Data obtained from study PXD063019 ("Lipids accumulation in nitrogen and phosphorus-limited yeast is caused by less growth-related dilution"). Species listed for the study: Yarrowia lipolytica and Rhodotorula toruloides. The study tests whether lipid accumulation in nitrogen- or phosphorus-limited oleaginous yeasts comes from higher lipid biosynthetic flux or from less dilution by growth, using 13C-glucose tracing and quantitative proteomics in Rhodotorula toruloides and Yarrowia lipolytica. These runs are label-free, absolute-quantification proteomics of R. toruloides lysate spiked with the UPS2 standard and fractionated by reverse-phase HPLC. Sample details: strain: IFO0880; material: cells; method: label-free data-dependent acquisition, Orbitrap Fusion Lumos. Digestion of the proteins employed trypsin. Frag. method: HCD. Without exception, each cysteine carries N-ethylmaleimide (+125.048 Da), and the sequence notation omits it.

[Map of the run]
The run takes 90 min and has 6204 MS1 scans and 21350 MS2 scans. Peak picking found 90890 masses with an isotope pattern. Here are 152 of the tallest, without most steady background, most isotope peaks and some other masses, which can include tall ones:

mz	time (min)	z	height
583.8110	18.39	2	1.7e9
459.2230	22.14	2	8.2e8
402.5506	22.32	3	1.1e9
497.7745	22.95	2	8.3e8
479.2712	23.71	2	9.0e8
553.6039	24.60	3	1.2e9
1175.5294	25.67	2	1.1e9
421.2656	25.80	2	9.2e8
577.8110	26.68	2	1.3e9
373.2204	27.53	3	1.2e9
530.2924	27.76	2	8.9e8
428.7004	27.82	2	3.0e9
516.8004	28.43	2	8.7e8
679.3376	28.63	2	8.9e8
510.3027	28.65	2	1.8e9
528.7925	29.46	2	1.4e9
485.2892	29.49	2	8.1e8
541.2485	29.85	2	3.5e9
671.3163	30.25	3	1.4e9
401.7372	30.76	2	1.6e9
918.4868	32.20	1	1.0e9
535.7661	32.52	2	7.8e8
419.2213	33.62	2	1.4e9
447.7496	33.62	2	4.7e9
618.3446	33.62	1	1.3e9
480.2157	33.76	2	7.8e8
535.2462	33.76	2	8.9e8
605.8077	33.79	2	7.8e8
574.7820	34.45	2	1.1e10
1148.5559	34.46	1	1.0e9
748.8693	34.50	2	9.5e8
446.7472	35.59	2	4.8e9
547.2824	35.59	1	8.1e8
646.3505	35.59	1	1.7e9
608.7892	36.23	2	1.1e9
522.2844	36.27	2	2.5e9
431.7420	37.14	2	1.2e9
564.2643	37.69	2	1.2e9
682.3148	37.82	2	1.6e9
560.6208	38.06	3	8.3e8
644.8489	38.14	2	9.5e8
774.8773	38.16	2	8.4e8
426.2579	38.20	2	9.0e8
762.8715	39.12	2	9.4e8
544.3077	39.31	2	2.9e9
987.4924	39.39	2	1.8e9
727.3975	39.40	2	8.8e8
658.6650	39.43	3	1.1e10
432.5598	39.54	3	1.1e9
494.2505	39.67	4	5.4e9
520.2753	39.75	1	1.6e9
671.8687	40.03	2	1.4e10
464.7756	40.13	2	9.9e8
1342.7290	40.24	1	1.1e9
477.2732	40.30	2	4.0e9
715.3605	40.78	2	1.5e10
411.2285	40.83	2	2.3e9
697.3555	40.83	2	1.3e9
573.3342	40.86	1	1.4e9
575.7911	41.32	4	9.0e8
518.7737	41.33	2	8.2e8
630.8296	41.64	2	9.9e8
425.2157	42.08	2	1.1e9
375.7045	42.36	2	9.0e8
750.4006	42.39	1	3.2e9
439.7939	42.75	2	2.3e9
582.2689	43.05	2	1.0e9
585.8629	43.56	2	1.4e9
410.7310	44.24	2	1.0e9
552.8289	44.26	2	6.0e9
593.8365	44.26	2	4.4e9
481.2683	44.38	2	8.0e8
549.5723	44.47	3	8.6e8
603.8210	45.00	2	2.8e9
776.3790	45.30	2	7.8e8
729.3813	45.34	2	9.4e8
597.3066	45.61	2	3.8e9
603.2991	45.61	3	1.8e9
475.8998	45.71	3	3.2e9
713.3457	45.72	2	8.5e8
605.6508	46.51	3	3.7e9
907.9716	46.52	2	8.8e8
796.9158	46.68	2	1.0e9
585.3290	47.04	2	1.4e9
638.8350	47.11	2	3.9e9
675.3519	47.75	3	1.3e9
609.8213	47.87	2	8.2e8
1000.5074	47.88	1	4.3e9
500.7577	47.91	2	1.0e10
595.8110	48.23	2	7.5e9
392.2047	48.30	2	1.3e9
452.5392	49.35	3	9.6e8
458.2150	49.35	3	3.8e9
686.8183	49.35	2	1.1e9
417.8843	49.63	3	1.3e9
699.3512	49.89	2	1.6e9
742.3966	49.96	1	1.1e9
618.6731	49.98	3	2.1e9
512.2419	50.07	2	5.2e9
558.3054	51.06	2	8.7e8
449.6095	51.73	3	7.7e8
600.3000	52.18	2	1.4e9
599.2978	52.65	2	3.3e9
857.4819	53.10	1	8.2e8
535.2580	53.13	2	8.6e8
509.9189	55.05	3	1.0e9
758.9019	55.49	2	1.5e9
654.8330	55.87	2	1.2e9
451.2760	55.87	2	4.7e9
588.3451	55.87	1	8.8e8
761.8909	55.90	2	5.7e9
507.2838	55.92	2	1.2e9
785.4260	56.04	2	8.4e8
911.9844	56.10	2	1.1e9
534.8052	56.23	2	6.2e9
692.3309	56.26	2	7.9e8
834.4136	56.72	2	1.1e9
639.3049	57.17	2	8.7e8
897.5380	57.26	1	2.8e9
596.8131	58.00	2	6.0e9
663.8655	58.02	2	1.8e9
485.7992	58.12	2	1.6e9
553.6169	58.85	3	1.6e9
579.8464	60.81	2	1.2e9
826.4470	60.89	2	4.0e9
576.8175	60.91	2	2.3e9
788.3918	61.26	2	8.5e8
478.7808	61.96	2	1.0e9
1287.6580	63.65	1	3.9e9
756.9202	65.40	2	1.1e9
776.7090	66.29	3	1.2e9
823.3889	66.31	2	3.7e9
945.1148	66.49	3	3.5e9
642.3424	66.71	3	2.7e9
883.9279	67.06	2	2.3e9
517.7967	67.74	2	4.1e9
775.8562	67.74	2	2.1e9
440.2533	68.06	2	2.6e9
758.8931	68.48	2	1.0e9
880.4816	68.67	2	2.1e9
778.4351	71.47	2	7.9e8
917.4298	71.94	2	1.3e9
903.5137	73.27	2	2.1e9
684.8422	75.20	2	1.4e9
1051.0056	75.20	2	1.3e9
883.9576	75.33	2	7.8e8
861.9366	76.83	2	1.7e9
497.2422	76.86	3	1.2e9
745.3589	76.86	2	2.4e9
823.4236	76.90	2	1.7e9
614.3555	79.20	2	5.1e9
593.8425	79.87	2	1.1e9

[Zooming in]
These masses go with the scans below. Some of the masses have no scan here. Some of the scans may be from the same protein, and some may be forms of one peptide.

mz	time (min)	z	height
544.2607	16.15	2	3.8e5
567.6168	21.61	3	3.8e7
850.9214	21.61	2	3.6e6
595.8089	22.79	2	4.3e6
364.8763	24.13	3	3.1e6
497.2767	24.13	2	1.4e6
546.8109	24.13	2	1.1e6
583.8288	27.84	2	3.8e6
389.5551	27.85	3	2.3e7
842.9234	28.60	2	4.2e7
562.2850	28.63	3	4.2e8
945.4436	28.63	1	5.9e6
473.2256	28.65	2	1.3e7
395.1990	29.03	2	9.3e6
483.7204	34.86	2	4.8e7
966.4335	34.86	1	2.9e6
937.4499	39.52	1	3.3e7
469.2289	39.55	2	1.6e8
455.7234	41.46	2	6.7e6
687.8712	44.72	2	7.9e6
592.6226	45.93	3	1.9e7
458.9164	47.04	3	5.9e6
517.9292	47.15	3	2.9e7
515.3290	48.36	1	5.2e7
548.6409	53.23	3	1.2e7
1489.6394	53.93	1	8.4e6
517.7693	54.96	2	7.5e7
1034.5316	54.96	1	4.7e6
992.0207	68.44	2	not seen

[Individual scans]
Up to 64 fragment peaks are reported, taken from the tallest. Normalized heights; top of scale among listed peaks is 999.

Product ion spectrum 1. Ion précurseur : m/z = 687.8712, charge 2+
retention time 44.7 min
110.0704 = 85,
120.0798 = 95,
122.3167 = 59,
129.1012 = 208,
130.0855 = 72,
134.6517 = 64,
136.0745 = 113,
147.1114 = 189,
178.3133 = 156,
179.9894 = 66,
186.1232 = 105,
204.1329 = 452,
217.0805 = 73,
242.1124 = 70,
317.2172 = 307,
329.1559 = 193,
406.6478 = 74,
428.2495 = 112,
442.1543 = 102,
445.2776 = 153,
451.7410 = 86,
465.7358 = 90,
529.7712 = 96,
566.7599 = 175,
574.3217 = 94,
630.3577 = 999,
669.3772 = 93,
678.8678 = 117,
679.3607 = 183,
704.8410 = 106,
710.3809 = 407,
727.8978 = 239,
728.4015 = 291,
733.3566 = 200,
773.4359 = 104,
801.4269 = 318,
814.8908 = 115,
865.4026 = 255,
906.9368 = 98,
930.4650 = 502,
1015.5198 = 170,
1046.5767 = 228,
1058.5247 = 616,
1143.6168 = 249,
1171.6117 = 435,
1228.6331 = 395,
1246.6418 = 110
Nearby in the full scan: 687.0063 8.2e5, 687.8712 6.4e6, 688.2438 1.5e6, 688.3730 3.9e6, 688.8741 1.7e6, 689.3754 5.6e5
Peptide: DGRPVYIEQLGK, 99%
Protein: Sec14-like protein (Rt10032_c07g3282, A0A511KH67)
Marked peaks:
y_1-H2O 129.1012
y_1-NH3 130.0855
immonium Y 136.0745
y_1 147.1114
y_2-H2O 186.1232
y_2 204.1329
y_3 317.2172
b_3 329.1559
y_4-NH3 428.2495
y_4 445.2776
b_8++ 465.7358
b_9++ 529.7712
y_5 574.3217
y_11++ 630.3577
parent-H2O++ 678.8678
parent-NH3++ 679.3607
b_7 801.4269
b_8 930.4650
y_9 1046.5767
b_9 1058.5247
a_10 1143.6168
b_10 1171.6117
b_11 1228.6331

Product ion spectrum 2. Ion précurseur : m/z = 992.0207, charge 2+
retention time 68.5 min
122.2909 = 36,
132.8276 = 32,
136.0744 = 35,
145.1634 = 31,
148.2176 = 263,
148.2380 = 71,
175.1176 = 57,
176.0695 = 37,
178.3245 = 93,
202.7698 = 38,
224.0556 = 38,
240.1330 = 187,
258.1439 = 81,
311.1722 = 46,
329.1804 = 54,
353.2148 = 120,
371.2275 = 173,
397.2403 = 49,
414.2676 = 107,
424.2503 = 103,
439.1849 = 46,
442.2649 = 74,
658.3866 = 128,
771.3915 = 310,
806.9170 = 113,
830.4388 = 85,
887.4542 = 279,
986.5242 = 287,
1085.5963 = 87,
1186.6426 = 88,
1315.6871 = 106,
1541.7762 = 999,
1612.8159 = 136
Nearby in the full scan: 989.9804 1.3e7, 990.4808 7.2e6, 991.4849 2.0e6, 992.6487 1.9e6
Peptide: ASVLAPEETVVGGDSPISVR, 99%
Protein: Alcohol acetyltransferase (AAT19DRAFT_13960, A0A2T0AAA6)
Marked peaks:
y_1 175.1176
b_3-H2O 240.1330
b_3 258.1439
b_4-H2O 353.2148
b_4 371.2275
internal-PISV 397.2403
a_5 414.2676
b_5-H2O 424.2503
b_5 442.2649
y_6 658.3866
y_15++ 771.3915
y_16++ 806.9170
y_8 830.4388
y_9 887.4542
y_10 986.5242
y_11 1085.5963
y_12 1186.6426
y_13 1315.6871
y_15 1541.7762
y_16 1612.8159

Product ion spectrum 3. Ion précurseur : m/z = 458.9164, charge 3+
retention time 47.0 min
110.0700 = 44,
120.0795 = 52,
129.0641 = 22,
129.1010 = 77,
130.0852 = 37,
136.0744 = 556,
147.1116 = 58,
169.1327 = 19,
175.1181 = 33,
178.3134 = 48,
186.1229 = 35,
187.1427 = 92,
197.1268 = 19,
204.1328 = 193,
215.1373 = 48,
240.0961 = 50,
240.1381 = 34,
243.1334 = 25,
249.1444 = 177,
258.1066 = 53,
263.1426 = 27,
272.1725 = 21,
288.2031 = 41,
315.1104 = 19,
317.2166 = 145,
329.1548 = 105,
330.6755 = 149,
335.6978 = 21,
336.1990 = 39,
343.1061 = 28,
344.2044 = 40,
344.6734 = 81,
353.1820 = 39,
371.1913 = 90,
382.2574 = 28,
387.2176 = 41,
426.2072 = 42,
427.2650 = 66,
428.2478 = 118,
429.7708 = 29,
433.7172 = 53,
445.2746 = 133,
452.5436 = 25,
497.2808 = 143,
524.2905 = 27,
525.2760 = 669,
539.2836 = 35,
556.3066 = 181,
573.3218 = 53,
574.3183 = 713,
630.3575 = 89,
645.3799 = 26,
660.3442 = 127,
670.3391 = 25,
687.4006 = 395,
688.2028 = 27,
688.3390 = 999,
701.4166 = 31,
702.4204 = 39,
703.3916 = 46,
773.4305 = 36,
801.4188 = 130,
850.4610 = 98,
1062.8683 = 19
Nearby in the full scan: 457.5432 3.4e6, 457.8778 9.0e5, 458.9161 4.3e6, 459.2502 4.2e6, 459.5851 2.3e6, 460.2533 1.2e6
The same neutral mass as scan 1, in a different charge state, but 2 min later. Recurring here: scan 1's b_3, b_7, y_1, y_2, y_3, y_4, y_5 and y_11++.
Peptide: DGRPVYIEQLGK, 99%
Protein: Sec14-like protein (Rt10032_c07g3282, A0A511KH67)
Marked peaks:
y_1-H2O 129.1010
y_1-NH3 130.0852
immonium Y 136.0744
y_1 147.1116
internal-PV-CO 169.1327
y_2-H2O 186.1229
internal-PV 197.1268
y_2 204.1328
internal-IE-CO 215.1373
internal-EQ-H2O 240.0961
internal-IE 243.1334
internal-EQ 258.1066
b_5++ 263.1426
y_3 317.2166
b_3 329.1548
y_6++ 344.2044
b_6++ 344.6734
internal-IEQ-H2O 353.1820
internal-IEQ 371.1913
b_4 426.2072
y_4-H2O 427.2650
y_4-NH3 428.2478
y_4 445.2746
a_5 497.2808
b_5 525.2760
y_5-H2O 556.3066
y_5 574.3183
y_11++ 630.3575
a_6 660.3442
y_6 687.4006
b_6 688.3390
a_7 773.4305
b_7 801.4188
y_7 850.4610

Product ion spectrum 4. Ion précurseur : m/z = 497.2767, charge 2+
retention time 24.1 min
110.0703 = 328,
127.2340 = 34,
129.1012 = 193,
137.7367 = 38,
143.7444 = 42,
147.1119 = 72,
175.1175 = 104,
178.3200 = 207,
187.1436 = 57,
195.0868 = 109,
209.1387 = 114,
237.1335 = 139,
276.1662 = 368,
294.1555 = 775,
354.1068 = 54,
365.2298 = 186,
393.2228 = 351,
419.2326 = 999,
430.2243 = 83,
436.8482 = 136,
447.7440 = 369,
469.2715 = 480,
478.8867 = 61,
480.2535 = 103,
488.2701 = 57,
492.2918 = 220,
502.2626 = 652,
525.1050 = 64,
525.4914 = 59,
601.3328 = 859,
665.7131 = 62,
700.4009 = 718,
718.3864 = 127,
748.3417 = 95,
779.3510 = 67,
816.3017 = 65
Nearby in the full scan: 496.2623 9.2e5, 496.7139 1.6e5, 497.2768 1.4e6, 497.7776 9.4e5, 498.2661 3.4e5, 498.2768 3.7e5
Peptide: VGHVVPETR, 99%
Protein: BY PROTMAP: gi|472583440|gb|EMS21073.1| C-terminal domain kinase, subunit gamma, CTK3 [Rhodosporidium toruloides NP11] gi|647396800|emb|CDR39359.1| RHTO0S04e04302g1_1 [Rhodosporidium toruloides] (FGENESH: predicted gene_9.182, A0A0K3CKK8)
Marked peaks:
immonium H 110.0703
a_2 129.1012
y_1 175.1175
internal-GH 195.0868
internal-HV-CO 209.1387
internal-HV 237.1335
y_2 276.1662
b_3 294.1555
a_4 365.2298
b_4 393.2228
y_7++ 419.2326
y_8++ 447.7440
parent-H2O++ 488.2701
b_5 492.2918
y_4 502.2626
y_5 601.3328
y_6 700.4009
b_7 718.3864

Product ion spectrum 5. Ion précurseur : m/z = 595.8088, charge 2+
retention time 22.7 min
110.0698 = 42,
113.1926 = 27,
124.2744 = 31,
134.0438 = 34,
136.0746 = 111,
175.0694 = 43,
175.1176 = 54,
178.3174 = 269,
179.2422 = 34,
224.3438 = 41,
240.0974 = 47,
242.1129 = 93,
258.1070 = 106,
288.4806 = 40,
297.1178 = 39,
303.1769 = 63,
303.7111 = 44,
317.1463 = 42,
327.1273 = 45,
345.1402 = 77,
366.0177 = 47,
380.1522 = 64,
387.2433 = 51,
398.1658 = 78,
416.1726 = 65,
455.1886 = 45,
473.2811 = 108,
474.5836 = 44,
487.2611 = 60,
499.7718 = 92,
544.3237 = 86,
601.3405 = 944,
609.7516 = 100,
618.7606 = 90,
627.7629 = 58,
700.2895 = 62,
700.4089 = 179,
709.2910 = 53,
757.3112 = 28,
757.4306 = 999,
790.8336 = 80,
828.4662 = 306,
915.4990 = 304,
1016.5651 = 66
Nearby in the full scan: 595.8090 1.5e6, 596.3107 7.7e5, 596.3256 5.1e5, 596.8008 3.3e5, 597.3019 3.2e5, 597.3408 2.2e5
Peptide: SSTSAGVGAAVQR, 99%
Protein: Proteophosphoglycan ppg4 (AAT19DRAFT_16748, A0A2T0A476)
Marked peaks:
b_2 175.0694
y_1 175.1176
b_3-H2O 258.1070
y_2 303.1769
internal-TSAG 317.1463
b_4-H2O 345.1402
b_5-H2O 416.1726
y_4 473.2811
y_11-H2O++ 499.7718
y_5 544.3237
y_6 601.3405
y_7 700.4089
y_8 757.4306
y_9 828.4662
y_10 915.4990

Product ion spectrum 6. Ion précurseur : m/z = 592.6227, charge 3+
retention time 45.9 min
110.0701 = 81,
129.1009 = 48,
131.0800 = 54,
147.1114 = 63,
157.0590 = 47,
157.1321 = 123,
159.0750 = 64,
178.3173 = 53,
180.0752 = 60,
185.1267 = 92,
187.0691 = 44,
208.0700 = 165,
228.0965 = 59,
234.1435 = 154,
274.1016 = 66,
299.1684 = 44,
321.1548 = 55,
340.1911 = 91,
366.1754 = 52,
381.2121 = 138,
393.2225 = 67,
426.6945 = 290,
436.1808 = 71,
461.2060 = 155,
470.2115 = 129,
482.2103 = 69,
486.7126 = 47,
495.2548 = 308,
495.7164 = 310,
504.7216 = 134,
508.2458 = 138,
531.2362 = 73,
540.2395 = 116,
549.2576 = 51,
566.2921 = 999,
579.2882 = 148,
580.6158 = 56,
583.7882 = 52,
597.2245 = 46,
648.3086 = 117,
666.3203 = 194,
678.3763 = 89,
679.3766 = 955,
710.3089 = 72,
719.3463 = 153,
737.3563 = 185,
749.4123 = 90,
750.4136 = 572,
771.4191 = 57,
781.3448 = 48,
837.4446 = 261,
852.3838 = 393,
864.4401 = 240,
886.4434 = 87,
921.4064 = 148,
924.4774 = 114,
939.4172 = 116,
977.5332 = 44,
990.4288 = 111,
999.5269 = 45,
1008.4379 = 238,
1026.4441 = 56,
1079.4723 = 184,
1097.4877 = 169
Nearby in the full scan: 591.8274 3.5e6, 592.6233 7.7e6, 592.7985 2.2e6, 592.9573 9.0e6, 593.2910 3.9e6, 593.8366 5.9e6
Peptide: AALHDASADSSALANFSK, 99%
Protein: BY PROTMAP: gi|472583440|gb|EMS21073.1| C-terminal domain kinase, subunit gamma, CTK3 [Rhodosporidium toruloides NP11] gi|647396800|emb|CDR39359.1| RHTO0S04e04302g1_1 [Rhodosporidium toruloides] (FGENESH: predicted gene_9.182, A0A0K3CKK8)
Marked peaks:
immonium H 110.0701
y_1-H2O 129.1009
internal-AS-CO 131.0800
y_1 147.1114
internal-AL-CO 157.1321
internal-AS 159.0750
internal-AL 185.1267
internal-DA 187.0691
y_2 234.1435
internal-DAS 274.1016
internal-LAN 299.1684
y_6++ 340.1911
internal-LHD 366.1754
y_3 381.2121
b_4 393.2225
b_9++ 426.6945
b_10-H2O++ 461.2060
b_10++ 470.2115
y_4 495.2548
b_11-H2O++ 504.7216
b_5 508.2458
b_12-H2O++ 540.2395
y_5 566.2921
b_6 579.2882
b_7-H2O 648.3086
b_7 666.3203
y_6 679.3766
b_8-H2O 719.3463
b_8 737.3563
y_7 750.4136
y_8 837.4446
b_9 852.3838
b_10-H2O 921.4064
y_9 924.4774
b_10 939.4172
b_11-H2O 1008.4379
b_11 1026.4441
b_12-H2O 1079.4723
b_12 1097.4877

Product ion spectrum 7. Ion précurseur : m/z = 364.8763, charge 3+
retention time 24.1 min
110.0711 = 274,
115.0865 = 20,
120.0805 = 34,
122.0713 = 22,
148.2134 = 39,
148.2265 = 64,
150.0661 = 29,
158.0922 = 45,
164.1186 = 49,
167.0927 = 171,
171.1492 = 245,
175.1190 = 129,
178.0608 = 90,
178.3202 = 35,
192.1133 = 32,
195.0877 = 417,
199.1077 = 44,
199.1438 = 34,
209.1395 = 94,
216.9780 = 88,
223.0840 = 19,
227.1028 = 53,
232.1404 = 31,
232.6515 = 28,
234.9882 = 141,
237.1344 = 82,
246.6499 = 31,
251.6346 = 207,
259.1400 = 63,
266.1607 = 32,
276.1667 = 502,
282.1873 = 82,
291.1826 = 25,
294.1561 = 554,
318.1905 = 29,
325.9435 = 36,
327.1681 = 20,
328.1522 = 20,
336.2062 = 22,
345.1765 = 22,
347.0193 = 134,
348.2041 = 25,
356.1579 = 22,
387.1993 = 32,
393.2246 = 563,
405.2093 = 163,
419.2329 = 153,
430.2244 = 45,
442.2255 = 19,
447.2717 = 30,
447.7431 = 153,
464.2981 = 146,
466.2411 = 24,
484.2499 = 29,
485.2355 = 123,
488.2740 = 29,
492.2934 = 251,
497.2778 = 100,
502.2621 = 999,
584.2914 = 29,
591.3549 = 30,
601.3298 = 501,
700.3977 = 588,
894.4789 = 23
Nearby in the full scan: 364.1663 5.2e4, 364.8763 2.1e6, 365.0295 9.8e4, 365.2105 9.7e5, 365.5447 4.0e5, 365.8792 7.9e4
Relative to scan 4, this peptide measures about 99.07 Da heavier. The two peak together, so the shorter may have broken off the longer in the ion source. Recurring here: scan 4's y_1, y_2, y_4, y_5, y_6, y_7++ and y_8++. Moved by the same mass: scan 4's b_3 to 393.2246 (b_4 here), b_4 to 492.2934 (b_5 here).
Peptide: VVGHVVPETR, 99%
Protein: BY PROTMAP: gi|472583440|gb|EMS21073.1| C-terminal domain kinase, subunit gamma, CTK3 [Rhodosporidium toruloides NP11] gi|647396800|emb|CDR39359.1| RHTO0S04e04302g1_1 [Rhodosporidium toruloides] (FGENESH: predicted gene_9.182, A0A0K3CKK8)
Marked peaks:
immonium H 110.0711
y_1-NH3 158.0922
internal-GH-CO 167.0927
a_2 171.1492
y_1 175.1190
internal-GH 195.0877
internal-PE-CO 199.1077
b_2 199.1438
internal-HV-CO 209.1395
internal-PE 227.1028
internal-HV 237.1344
b_5++ 246.6499
y_4++ 251.6346
y_2-NH3 259.1400
y_2 276.1667
internal-VGH 294.1561
internal-PET 328.1522
y_3-H2O 387.1993
b_4 393.2246
y_3 405.2093
y_7++ 419.2329
y_8++ 447.7431
a_5 464.2981
y_4-H2O 484.2499
y_4-NH3 485.2355
y_9-H2O++ 488.2740
b_5 492.2934
y_9++ 497.2778
y_4 502.2621
y_5 601.3298
y_6 700.3977
y_8 894.4789

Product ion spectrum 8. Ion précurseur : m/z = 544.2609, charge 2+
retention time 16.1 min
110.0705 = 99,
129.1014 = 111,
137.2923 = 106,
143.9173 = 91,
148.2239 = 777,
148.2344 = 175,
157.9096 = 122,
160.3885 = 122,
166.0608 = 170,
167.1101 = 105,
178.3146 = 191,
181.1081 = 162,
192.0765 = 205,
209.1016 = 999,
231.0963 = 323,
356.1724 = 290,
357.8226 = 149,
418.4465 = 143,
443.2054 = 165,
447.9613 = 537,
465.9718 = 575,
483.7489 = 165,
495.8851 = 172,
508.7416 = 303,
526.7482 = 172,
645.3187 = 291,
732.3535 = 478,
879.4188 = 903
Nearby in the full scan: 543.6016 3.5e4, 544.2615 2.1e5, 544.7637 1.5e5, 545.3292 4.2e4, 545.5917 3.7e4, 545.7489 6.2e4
Peptide: AHFSPSDAQK, 90%
Protein: BY PROTMAP: gi|647402707|emb|CDR48922.1| RHTO0S21e01706g1_1 [Rhodosporidium toruloides] (FGENESH: predicted gene_9.44, A0A0K3CJK7)
Marked peaks:
immonium H 110.0705
y_1-H2O 129.1014
a_2 181.1081
b_2 209.1016
b_3 356.1724
b_4 443.2054
y_9++ 508.7416
y_6 645.3187
y_7 732.3535
y_8 879.4188

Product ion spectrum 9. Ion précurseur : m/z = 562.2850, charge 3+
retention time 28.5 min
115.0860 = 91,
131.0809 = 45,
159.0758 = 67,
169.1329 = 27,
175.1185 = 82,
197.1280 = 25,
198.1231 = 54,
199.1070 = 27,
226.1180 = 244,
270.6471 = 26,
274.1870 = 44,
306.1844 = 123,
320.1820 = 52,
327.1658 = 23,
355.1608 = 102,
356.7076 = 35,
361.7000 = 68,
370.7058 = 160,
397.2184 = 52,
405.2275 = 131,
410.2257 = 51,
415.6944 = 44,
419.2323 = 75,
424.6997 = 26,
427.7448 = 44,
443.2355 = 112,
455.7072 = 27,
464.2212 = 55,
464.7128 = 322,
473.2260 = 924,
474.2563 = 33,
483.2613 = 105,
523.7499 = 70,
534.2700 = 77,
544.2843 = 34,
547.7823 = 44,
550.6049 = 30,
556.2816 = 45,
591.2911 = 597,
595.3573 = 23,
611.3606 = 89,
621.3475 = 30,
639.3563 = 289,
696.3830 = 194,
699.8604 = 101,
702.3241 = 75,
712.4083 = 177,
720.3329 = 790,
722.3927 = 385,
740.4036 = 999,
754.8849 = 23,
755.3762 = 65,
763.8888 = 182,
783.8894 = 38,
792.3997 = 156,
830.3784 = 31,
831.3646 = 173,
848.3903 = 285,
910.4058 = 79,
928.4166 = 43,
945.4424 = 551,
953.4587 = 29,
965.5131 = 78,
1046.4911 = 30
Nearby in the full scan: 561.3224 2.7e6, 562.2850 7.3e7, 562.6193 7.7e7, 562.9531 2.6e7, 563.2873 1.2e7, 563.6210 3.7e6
Peptide: TGQRPVTPQEGEMVR, 99%
Protein: RHTO0S09e04764g1_1 (RHTO0S_09e04764g, A0A061BC26)
Marked peaks:
a_2 131.0809
b_2 159.0758
internal-PV-CO 169.1329
y_1 175.1185
internal-PV 197.1280
internal-PQ-CO 198.1231
internal-TP 199.1070
internal-PQ 226.1180
b_5++ 270.6471
y_2 274.1870
b_6++ 320.1820
internal-TPQ 327.1658
internal-PQE 355.1608
b_7-H2O++ 361.7000
b_7++ 370.7058
y_3 405.2275
b_8-H2O++ 410.2257
y_7-H2O++ 415.6944
b_8++ 419.2323
y_7++ 424.6997
b_4 443.2355
y_8-H2O++ 464.2212
y_8-NH3++ 464.7128
y_8++ 473.2260
b_9-H2O++ 474.2563
b_9++ 483.2613
y_9++ 523.7499
y_4 534.2700
b_10++ 547.7823
parent-H2O+++ 556.2816
y_5 591.2911
a_6 611.3606
b_6-H2O 621.3475
b_6 639.3563
y_12++ 699.8604
y_6-H2O 702.3241
a_7 712.4083
y_6 720.3329
b_7-H2O 722.3927
b_7 740.4036
y_13-H2O++ 754.8849
y_13-NH3++ 755.3762
y_13++ 763.8888
y_14-NH3++ 783.8894
y_14++ 792.3997
y_7-H2O 830.3784
y_7-NH3 831.3646
y_7 848.3903
y_8-NH3 928.4166
y_8 945.4424
b_9 965.5131
y_9 1046.4911

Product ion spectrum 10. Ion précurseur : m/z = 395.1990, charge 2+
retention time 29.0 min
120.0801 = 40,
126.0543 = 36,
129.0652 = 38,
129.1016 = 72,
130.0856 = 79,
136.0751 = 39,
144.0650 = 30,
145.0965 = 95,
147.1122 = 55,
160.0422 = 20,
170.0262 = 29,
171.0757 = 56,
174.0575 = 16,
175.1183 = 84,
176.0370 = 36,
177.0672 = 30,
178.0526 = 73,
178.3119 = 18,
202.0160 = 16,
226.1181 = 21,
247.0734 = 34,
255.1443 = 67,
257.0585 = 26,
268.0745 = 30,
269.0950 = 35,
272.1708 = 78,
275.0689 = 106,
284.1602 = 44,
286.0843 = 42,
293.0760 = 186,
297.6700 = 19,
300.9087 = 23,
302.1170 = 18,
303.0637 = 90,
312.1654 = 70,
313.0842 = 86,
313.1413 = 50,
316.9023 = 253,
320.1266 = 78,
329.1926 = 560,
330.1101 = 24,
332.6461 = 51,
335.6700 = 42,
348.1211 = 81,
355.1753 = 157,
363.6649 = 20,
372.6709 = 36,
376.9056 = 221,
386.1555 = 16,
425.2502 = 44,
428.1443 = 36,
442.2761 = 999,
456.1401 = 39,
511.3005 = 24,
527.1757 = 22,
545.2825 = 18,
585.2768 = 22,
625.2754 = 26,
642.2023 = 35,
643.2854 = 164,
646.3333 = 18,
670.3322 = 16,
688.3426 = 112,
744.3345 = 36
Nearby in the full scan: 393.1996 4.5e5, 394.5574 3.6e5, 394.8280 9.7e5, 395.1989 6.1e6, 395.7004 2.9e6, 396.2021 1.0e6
Peptide: M(+15.99)AELGRP, 45%
Protein: a variant or close relative of Alcohol acetyltransferase (AAT19DRAFT_13960, A0A2T0AAA6), if the peptide is right
Marked peaks:
y_2-NH3 255.1443
y_2 272.1708
y_3-NH3 312.1654
a_3 320.1266
y_3 329.1926
b_3-H2O 330.1101
b_3 348.1211
y_4-NH3 425.2502
y_4 442.2761

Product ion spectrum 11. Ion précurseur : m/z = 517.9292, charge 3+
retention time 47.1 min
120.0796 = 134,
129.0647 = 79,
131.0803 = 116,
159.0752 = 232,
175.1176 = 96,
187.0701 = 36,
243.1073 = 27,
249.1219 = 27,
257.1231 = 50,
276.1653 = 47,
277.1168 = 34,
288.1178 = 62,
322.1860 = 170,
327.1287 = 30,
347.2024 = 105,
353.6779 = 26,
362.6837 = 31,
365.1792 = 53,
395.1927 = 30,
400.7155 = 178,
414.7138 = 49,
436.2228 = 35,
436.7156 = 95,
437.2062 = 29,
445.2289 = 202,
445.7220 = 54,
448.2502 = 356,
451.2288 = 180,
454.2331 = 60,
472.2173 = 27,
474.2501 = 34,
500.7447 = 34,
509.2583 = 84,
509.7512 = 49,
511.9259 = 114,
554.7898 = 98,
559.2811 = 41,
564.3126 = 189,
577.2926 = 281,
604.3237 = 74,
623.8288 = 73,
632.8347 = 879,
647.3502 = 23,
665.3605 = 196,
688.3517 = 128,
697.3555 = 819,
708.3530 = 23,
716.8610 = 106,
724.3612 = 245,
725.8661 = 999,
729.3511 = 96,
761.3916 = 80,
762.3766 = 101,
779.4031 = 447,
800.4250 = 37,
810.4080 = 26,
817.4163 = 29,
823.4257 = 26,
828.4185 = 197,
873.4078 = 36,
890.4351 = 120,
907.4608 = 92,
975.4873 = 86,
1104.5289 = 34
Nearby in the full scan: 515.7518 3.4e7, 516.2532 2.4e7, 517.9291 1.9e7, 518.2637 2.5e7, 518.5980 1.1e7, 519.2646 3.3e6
Peptide: TGEGVREVFETATR, 99%
Protein: RHTO0S09e04764g1_1 (RHTO0S_09e04764g, A0A061BC26)
Marked peaks:
immonium F 120.0796
a_2 131.0803
b_2 159.0752
y_1 175.1176
internal-GE 187.0701
internal-FE-CO 249.1219
y_2 276.1653
internal-FE 277.1168
b_3 288.1178
b_4-H2O 327.1287
y_3 347.2024
y_6-H2O++ 353.6779
y_6++ 362.6837
b_7++ 365.1792
b_8++ 414.7138
y_4 448.2502
parent-H2O+++ 511.9259
y_9++ 554.7898
y_5-H2O 559.2811
y_5 577.2926
y_10++ 604.3237
y_11-H2O++ 623.8288
y_11++ 632.8347
y_12-H2O++ 688.3517
y_12++ 697.3555
y_13-H2O++ 716.8610
y_6 724.3612
y_13++ 725.8661
b_7 729.3511
a_8 800.4250
b_8-H2O 810.4080
y_7 823.4257
b_8 828.4185
b_9 975.4873
b_10 1104.5289

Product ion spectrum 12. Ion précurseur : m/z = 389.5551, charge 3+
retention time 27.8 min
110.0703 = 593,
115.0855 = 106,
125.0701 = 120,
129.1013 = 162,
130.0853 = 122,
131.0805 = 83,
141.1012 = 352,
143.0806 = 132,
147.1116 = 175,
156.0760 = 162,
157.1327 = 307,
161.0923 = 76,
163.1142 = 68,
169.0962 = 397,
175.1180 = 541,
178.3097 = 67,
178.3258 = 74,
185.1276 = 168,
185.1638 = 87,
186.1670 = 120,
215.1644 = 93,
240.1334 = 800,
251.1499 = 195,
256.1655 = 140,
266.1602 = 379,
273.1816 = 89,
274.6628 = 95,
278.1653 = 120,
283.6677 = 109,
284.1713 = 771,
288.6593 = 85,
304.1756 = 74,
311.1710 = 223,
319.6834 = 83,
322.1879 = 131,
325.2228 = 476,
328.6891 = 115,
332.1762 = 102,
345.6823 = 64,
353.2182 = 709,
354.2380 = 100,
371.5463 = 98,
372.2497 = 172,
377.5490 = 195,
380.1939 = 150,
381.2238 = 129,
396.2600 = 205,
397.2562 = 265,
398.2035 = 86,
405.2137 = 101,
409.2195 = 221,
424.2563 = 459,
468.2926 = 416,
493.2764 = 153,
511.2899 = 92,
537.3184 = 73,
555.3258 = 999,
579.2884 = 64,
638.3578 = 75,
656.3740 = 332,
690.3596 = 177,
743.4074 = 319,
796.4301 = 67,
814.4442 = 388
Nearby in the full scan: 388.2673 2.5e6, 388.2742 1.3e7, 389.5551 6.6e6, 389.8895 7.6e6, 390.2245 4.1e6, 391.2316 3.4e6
Peptide: PAAIASTSALHK, 99%
Protein: Uncharacterized protein (FGENESH: predicted gene_2.436, A0A0K3CE06)
Marked peaks:
immonium H 110.0703
internal-AA-CO 115.0855
y_1-H2O 129.1013
y_1-NH3 130.0853
a_2 141.1012
internal-AA 143.0806
y_1 147.1116
internal-AI-CO 157.1327
b_2 169.0962
internal-AI 185.1276
b_3 240.1334
internal-LH 251.1499
internal-AAI 256.1655
y_2-H2O 266.1602
y_5++ 278.1653
y_2 284.1713
y_6-H2O++ 319.6834
internal-ALH 322.1879
a_4 325.2228
y_6++ 328.6891
b_4 353.2182
a_5 396.2600
y_3 397.2562
internal-SALH 409.2195
b_5 424.2563
y_4 468.2926
b_6-H2O 493.2764
b_6 511.2899
y_5-H2O 537.3184
y_5 555.3258
y_6-H2O 638.3578
y_6 656.3740
y_7 743.4074
y_8-H2O 796.4301
y_8 814.4442

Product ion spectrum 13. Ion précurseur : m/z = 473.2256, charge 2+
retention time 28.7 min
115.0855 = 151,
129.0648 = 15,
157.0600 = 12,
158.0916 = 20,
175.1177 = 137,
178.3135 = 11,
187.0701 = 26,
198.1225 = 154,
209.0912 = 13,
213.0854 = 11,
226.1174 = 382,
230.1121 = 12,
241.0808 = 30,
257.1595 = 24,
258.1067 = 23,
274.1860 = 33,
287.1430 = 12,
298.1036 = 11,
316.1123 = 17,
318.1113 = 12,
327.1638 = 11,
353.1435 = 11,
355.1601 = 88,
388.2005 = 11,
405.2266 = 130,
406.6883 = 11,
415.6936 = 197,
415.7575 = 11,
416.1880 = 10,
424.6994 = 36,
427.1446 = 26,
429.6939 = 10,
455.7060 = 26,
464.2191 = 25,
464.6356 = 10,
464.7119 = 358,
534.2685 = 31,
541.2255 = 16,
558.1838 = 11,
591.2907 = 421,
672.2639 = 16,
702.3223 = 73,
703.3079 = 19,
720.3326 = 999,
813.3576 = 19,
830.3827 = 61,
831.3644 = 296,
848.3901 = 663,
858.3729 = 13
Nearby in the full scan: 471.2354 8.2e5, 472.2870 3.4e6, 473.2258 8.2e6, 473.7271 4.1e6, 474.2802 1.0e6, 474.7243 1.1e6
Against scan 9, this peptide measures about 739.40 Da lighter. The two peak together, so the shorter may have broken off the longer in the ion source. Shared peaks include that scan's y_1, y_2, y_3, y_4, y_5, y_6, y_7 and y_7++. Moved by the same mass: that scan's b_9 to 226.1174 (b_2 here).
Peptide: PQEGEMVR, 99%
Protein: RHTO0S09e04764g1_1 (RHTO0S_09e04764g, A0A061BC26)
Marked peaks:
y_1-NH3 158.0916
y_1 175.1177
internal-EG 187.0701
a_2 198.1225
b_2-NH3 209.0912
b_2 226.1174
internal-QE-CO 230.1121
y_2-NH3 257.1595
internal-QE 258.1067
y_2 274.1860
y_5-H2O++ 287.1430
internal-EGE-H2O 298.1036
internal-EGE 316.1123
internal-GEM 318.1113
a_3 327.1638
b_3 355.1601
y_3-NH3 388.2005
y_3 405.2266
y_7-H2O++ 415.6936
y_7-NH3++ 416.1880
y_7++ 424.6994
parent-H2O++ 464.2191
parent-NH3++ 464.7119
y_4 534.2685
b_5 541.2255
y_5 591.2907
b_6 672.2639
y_6-H2O 702.3223
y_6-NH3 703.3079
y_6 720.3326
y_7-H2O 830.3827
y_7-NH3 831.3644
y_7 848.3901

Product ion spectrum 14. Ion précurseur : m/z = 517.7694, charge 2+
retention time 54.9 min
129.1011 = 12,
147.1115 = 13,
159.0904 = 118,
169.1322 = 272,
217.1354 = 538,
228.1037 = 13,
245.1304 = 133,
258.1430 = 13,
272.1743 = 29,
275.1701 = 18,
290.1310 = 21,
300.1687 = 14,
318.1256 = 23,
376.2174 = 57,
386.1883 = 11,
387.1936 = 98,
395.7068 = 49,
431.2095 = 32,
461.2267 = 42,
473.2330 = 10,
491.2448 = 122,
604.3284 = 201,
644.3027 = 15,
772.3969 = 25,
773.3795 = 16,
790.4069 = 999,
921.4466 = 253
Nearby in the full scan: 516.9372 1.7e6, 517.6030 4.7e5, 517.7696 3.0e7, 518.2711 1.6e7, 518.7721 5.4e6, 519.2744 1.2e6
Peptide: IMWIDTQK, 99%
Protein: Sec14-like protein (Rt10032_c07g3282, A0A511KH67)
Marked peaks:
y_1-H2O 129.1011
y_1 147.1115
immonium W 159.0904
a_2 217.1354
b_2 245.1304
y_2-NH3 258.1430
internal-WI-CO 272.1743
y_2 275.1701
internal-MW-CO 290.1310
internal-WI 300.1687
internal-MW 318.1256
y_3 376.2174
y_6-NH3++ 387.1936
y_6++ 395.7068
b_3 431.2095
y_7++ 461.2267
y_4-H2O 473.2330
y_4 491.2448
y_5 604.3284
y_6-H2O 772.3969
y_6-NH3 773.3795
y_6 790.4069
y_7 921.4466

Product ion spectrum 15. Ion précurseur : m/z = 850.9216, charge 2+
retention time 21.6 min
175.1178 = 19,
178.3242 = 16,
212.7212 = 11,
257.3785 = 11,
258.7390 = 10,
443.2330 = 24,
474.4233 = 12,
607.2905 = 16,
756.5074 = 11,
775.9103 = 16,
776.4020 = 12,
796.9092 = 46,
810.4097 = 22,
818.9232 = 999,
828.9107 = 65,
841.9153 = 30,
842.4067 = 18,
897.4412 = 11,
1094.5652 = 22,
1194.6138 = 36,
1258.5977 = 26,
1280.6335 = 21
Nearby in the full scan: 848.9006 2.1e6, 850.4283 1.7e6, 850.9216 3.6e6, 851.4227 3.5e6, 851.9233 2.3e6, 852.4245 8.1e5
Compared with scan 9, this peptide measures about 16.00 Da heavier. Shared peaks include scan 9's b_4 and y_1. Moved by the same mass: scan 9's y_5 to 607.2905.
Peptide: TGQRPVTPQEGEM(+15.99)VR, 90%
Protein: RHTO0S09e04764g1_1 (RHTO0S_09e04764g, A0A061BC26)
Marked peaks:
y_1 175.1178
b_4 443.2330
y_5 607.2905
parent-CH4SO++ 818.9232
parent-H2O++ 841.9153
parent-NH3++ 842.4067
y_8-CH4SO 897.4412
b_10 1094.5652
y_11-CH4SO 1194.6138
y_11 1258.5977
b_12 1280.6335

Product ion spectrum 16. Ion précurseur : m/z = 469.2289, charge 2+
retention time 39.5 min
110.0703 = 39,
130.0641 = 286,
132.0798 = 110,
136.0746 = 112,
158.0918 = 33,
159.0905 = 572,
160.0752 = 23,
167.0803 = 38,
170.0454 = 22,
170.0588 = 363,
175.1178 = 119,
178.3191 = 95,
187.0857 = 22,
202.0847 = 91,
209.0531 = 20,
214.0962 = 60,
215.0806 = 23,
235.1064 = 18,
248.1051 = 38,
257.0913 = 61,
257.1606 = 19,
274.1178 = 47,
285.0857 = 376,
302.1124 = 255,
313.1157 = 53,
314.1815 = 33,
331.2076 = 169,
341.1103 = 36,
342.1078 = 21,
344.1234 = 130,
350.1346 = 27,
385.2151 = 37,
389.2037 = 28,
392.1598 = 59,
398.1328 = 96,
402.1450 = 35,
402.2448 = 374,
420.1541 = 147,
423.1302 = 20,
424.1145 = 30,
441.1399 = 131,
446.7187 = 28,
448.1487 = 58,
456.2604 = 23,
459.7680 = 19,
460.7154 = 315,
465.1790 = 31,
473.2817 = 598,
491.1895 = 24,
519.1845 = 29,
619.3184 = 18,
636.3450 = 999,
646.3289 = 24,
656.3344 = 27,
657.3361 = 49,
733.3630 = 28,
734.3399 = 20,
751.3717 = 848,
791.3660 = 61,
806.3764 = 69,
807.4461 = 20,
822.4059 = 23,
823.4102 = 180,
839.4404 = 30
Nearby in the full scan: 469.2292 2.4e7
Peptide: WDYAAGVR, 99%
Protein: RHTO0S03e07294g1_1 (RHTO0S_03e07294g, A0A061AU67)
Marked peaks:
immonium Y 136.0746
y_1-NH3 158.0918
immonium W 159.0905
y_1 175.1178
internal-YA 235.1064
y_2-NH3 257.1606
a_2 274.1178
b_2 302.1124
y_3-NH3 314.1815
y_3 331.2076
internal-DYA 350.1346
y_4-NH3 385.2151
y_4 402.2448
parent-NH3++ 460.7154
b_3 465.1790
y_5 473.2817
y_6-NH3 619.3184
y_6 636.3450
y_7-H2O 733.3630
y_7-NH3 734.3399
y_7 751.3717

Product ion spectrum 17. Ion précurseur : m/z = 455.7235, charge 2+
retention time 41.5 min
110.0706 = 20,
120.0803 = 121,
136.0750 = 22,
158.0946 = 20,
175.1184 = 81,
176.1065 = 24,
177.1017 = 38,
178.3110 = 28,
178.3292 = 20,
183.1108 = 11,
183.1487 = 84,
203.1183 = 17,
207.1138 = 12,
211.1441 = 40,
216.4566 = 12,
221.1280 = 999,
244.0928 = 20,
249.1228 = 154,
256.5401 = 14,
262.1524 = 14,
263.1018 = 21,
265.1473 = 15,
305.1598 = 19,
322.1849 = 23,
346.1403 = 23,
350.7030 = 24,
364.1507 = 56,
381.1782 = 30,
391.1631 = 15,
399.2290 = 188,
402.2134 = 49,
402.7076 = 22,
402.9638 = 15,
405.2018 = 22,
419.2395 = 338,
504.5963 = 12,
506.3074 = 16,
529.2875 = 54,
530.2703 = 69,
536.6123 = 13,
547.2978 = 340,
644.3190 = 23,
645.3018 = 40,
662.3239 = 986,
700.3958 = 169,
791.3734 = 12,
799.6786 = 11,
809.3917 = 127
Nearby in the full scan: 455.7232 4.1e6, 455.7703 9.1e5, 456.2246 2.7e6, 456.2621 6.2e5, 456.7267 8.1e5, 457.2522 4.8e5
Peptide: TFDQPFR, 99%
Protein: Proteophosphoglycan ppg4 (AAT19DRAFT_16748, A0A2T0A476)
Marked peaks:
immonium F 120.0803
y_1-NH3 158.0946
y_1 175.1184
a_2 221.1280
internal-DQ 244.0928
b_2 249.1228
internal-FD 263.1018
y_2-NH3 305.1598
y_2 322.1849
b_3-H2O 346.1403
b_3 364.1507
internal-FDQ 391.1631
y_3-NH3 402.2134
y_6++ 405.2018
y_3 419.2395
y_4-H2O 529.2875
y_4-NH3 530.2703
y_4 547.2978
y_5-H2O 644.3190
y_5-NH3 645.3018
y_5 662.3239
y_6 809.3917

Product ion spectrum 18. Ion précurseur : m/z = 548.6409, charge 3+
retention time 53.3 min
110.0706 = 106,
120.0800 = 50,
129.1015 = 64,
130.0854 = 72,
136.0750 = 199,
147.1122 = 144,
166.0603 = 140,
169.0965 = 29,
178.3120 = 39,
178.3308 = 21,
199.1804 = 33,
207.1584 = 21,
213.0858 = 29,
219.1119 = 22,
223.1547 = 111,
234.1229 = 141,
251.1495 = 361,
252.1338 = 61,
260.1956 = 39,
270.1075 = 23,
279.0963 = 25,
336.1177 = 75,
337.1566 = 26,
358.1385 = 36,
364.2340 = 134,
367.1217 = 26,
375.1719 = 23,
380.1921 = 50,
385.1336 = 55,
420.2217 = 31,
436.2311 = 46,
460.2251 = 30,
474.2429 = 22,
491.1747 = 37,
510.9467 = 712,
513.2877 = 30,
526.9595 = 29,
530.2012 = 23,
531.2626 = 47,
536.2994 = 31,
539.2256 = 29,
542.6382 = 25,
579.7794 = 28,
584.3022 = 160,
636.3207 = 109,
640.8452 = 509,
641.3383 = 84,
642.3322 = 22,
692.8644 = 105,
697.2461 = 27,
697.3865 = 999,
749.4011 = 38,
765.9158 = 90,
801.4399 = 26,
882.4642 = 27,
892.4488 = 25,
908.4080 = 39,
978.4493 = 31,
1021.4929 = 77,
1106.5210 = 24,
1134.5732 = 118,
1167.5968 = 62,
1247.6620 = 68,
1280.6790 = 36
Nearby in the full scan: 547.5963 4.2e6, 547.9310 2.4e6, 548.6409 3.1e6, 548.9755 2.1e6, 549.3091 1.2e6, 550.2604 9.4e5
Peptide: IHILGSSYRDELLK, 99%
Protein: Sec14-like protein (Rt10032_c07g3282, A0A511KH67)
Marked peaks:
immonium H 110.0706
y_1-H2O 129.1015
y_1-NH3 130.0854
immonium Y 136.0750
y_1 147.1122
a_2 223.1547
b_2 251.1495
y_2 260.1956
b_3 364.2340
b_8++ 436.2311
y_13+++ 510.9467
parent-H2O+++ 542.6382
y_10++ 584.3022
b_11++ 636.3207
y_11++ 640.8452
b_12++ 692.8644
y_12++ 697.3865
b_13++ 749.4011
y_13++ 765.9158
y_10 1167.5968
y_11 1280.6790

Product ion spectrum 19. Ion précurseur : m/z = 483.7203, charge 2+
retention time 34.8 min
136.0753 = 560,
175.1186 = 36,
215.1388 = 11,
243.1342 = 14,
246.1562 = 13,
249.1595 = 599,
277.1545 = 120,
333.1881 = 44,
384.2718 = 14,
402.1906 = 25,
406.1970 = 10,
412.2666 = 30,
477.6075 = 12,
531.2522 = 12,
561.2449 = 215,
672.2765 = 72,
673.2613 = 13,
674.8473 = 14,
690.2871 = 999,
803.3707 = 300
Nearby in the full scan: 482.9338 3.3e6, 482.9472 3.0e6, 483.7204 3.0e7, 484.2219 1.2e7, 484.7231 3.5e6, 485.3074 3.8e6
Peptide: YLECSAR, 99%
Protein: RHTO0S09e04764g1_1 (RHTO0S_09e04764g, A0A061BC26)
Marked peaks:
immonium Y 136.0753
y_1 175.1186
internal-LE-CO 215.1388
internal-LE 243.1342
y_2 246.1562
a_2 249.1595
b_2 277.1545
y_3 333.1881
y_6++ 402.1906
b_3 406.1970
y_4 561.2449
y_5-H2O 672.2765
y_5-NH3 673.2613
y_5 690.2871
y_6 803.3707

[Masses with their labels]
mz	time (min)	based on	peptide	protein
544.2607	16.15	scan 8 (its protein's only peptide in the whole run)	AHFSPSDAQK	BY PROTMAP: gi|647402707|emb|CDR48922.1| RHTO0S21e01706g1_1 [Rhodosporidium toruloides] (A0A0K3CJK7) (rests on one peptide)
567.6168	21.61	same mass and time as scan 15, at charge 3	TGQRPVTPQEGEM(+15.99)VR	RHTO0S09e04764g1_1 (A0A061BC26)
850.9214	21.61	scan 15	TGQRPVTPQEGEM(+15.99)VR	RHTO0S09e04764g1_1 (A0A061BC26)
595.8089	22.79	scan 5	SSTSAGVGAAVQR	Proteophosphoglycan ppg4 (A0A2T0A476)
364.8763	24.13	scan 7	VVGHVVPETR	BY PROTMAP: gi|472583440|gb|EMS21073.1| C-terminal domain kinase, subunit gamma, CTK3 [Rhodosporidium toruloides NP11] gi|647396800|emb|CDR39359.1| RHTO0S04e04302g1_1 [Rhodosporidium toruloides] (A0A0K3CKK8)
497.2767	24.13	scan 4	VGHVVPETR	BY PROTMAP: gi|472583440|gb|EMS21073.1| C-terminal domain kinase, subunit gamma, CTK3 [Rhodosporidium toruloides NP11] gi|647396800|emb|CDR39359.1| RHTO0S04e04302g1_1 [Rhodosporidium toruloides] (A0A0K3CKK8)
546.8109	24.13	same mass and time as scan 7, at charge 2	VVGHVVPETR	BY PROTMAP: gi|472583440|gb|EMS21073.1| C-terminal domain kinase, subunit gamma, CTK3 [Rhodosporidium toruloides NP11] gi|647396800|emb|CDR39359.1| RHTO0S04e04302g1_1 [Rhodosporidium toruloides] (A0A0K3CKK8)
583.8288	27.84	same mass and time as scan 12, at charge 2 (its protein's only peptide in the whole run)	PAAIASTSALHK	Uncharacterized protein (A0A0K3CE06) (rests on one peptide)
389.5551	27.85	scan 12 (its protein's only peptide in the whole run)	PAAIASTSALHK	Uncharacterized protein (A0A0K3CE06) (rests on one peptide)
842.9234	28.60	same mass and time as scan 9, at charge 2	TGQRPVTPQEGEMVR	RHTO0S09e04764g1_1 (A0A061BC26)
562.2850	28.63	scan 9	TGQRPVTPQEGEMVR	RHTO0S09e04764g1_1 (A0A061BC26)
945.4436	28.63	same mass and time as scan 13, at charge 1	PQEGEMVR	RHTO0S09e04764g1_1 (A0A061BC26)
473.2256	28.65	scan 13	PQEGEMVR	RHTO0S09e04764g1_1 (A0A061BC26)
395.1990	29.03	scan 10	M(+15.99)AELGRP (only a guess)	a variant or close relative of Alcohol acetyltransferase (A0A2T0AAA6), if the peptide is right
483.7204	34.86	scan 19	YLECSAR	RHTO0S09e04764g1_1 (A0A061BC26)
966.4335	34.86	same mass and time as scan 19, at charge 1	YLECSAR	RHTO0S09e04764g1_1 (A0A061BC26)
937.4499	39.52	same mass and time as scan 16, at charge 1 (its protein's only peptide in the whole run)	WDYAAGVR	RHTO0S03e07294g1_1 (A0A061AU67) (rests on one peptide)
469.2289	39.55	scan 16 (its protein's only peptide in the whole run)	WDYAAGVR	RHTO0S03e07294g1_1 (A0A061AU67) (rests on one peptide)
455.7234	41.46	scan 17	TFDQPFR	Proteophosphoglycan ppg4 (A0A2T0A476)
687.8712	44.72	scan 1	DGRPVYIEQLGK	Sec14-like protein (A0A511KH67)
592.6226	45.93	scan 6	AALHDASADSSALANFSK	BY PROTMAP: gi|472583440|gb|EMS21073.1| C-terminal domain kinase, subunit gamma, CTK3 [Rhodosporidium toruloides NP11] gi|647396800|emb|CDR39359.1| RHTO0S04e04302g1_1 [Rhodosporidium toruloides] (A0A0K3CKK8)
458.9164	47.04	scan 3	DGRPVYIEQLGK	Sec14-like protein (A0A511KH67)
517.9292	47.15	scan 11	TGEGVREVFETATR	RHTO0S09e04764g1_1 (A0A061BC26)
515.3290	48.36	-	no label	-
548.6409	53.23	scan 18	IHILGSSYRDELLK	Sec14-like protein (A0A511KH67)
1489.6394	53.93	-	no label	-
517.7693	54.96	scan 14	IMWIDTQK	Sec14-like protein (A0A511KH67)
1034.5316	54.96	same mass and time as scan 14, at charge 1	IMWIDTQK	Sec14-like protein (A0A511KH67)
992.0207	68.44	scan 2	ASVLAPEETVVGGDSPISVR	Alcohol acetyltransferase (A0A2T0AAA6)

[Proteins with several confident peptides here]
- Scans 1, 3, 14 and 18: 3 peptides of Sec14-like protein (Rt10032_c07g3282, A0A511KH67). These scans cover residues 62-69, 105-116 and 228-241 of its 318 residues.
- Scans 4, 6 and 7: 3 peptides of BY PROTMAP: gi|472583440|gb|EMS21073.1| C-terminal domain kinase, subunit gamma, CTK3 [Rhodosporidium toruloides NP11] gi|647396800|emb|CDR39359.1| RHTO0S04e04302g1_1 [Rhodosporidium toruloides] (FGENESH: predicted gene_9.182, A0A0K3CKK8). These scans cover residues 102-111 and 150-167 of its 333 residues.
- Scans 5 and 17: 2 peptides of Proteophosphoglycan ppg4 (AAT19DRAFT_16748, A0A2T0A476). These scans cover residues 254-266 and 1395-1401 of its 1576 residues.
- Scans 9, 11, 13, 15 and 19: 4 peptides of RHTO0S09e04764g1_1 (RHTO0S_09e04764g, A0A061BC26). These scans cover residues 134-148 and 156-176 of its 194 residues.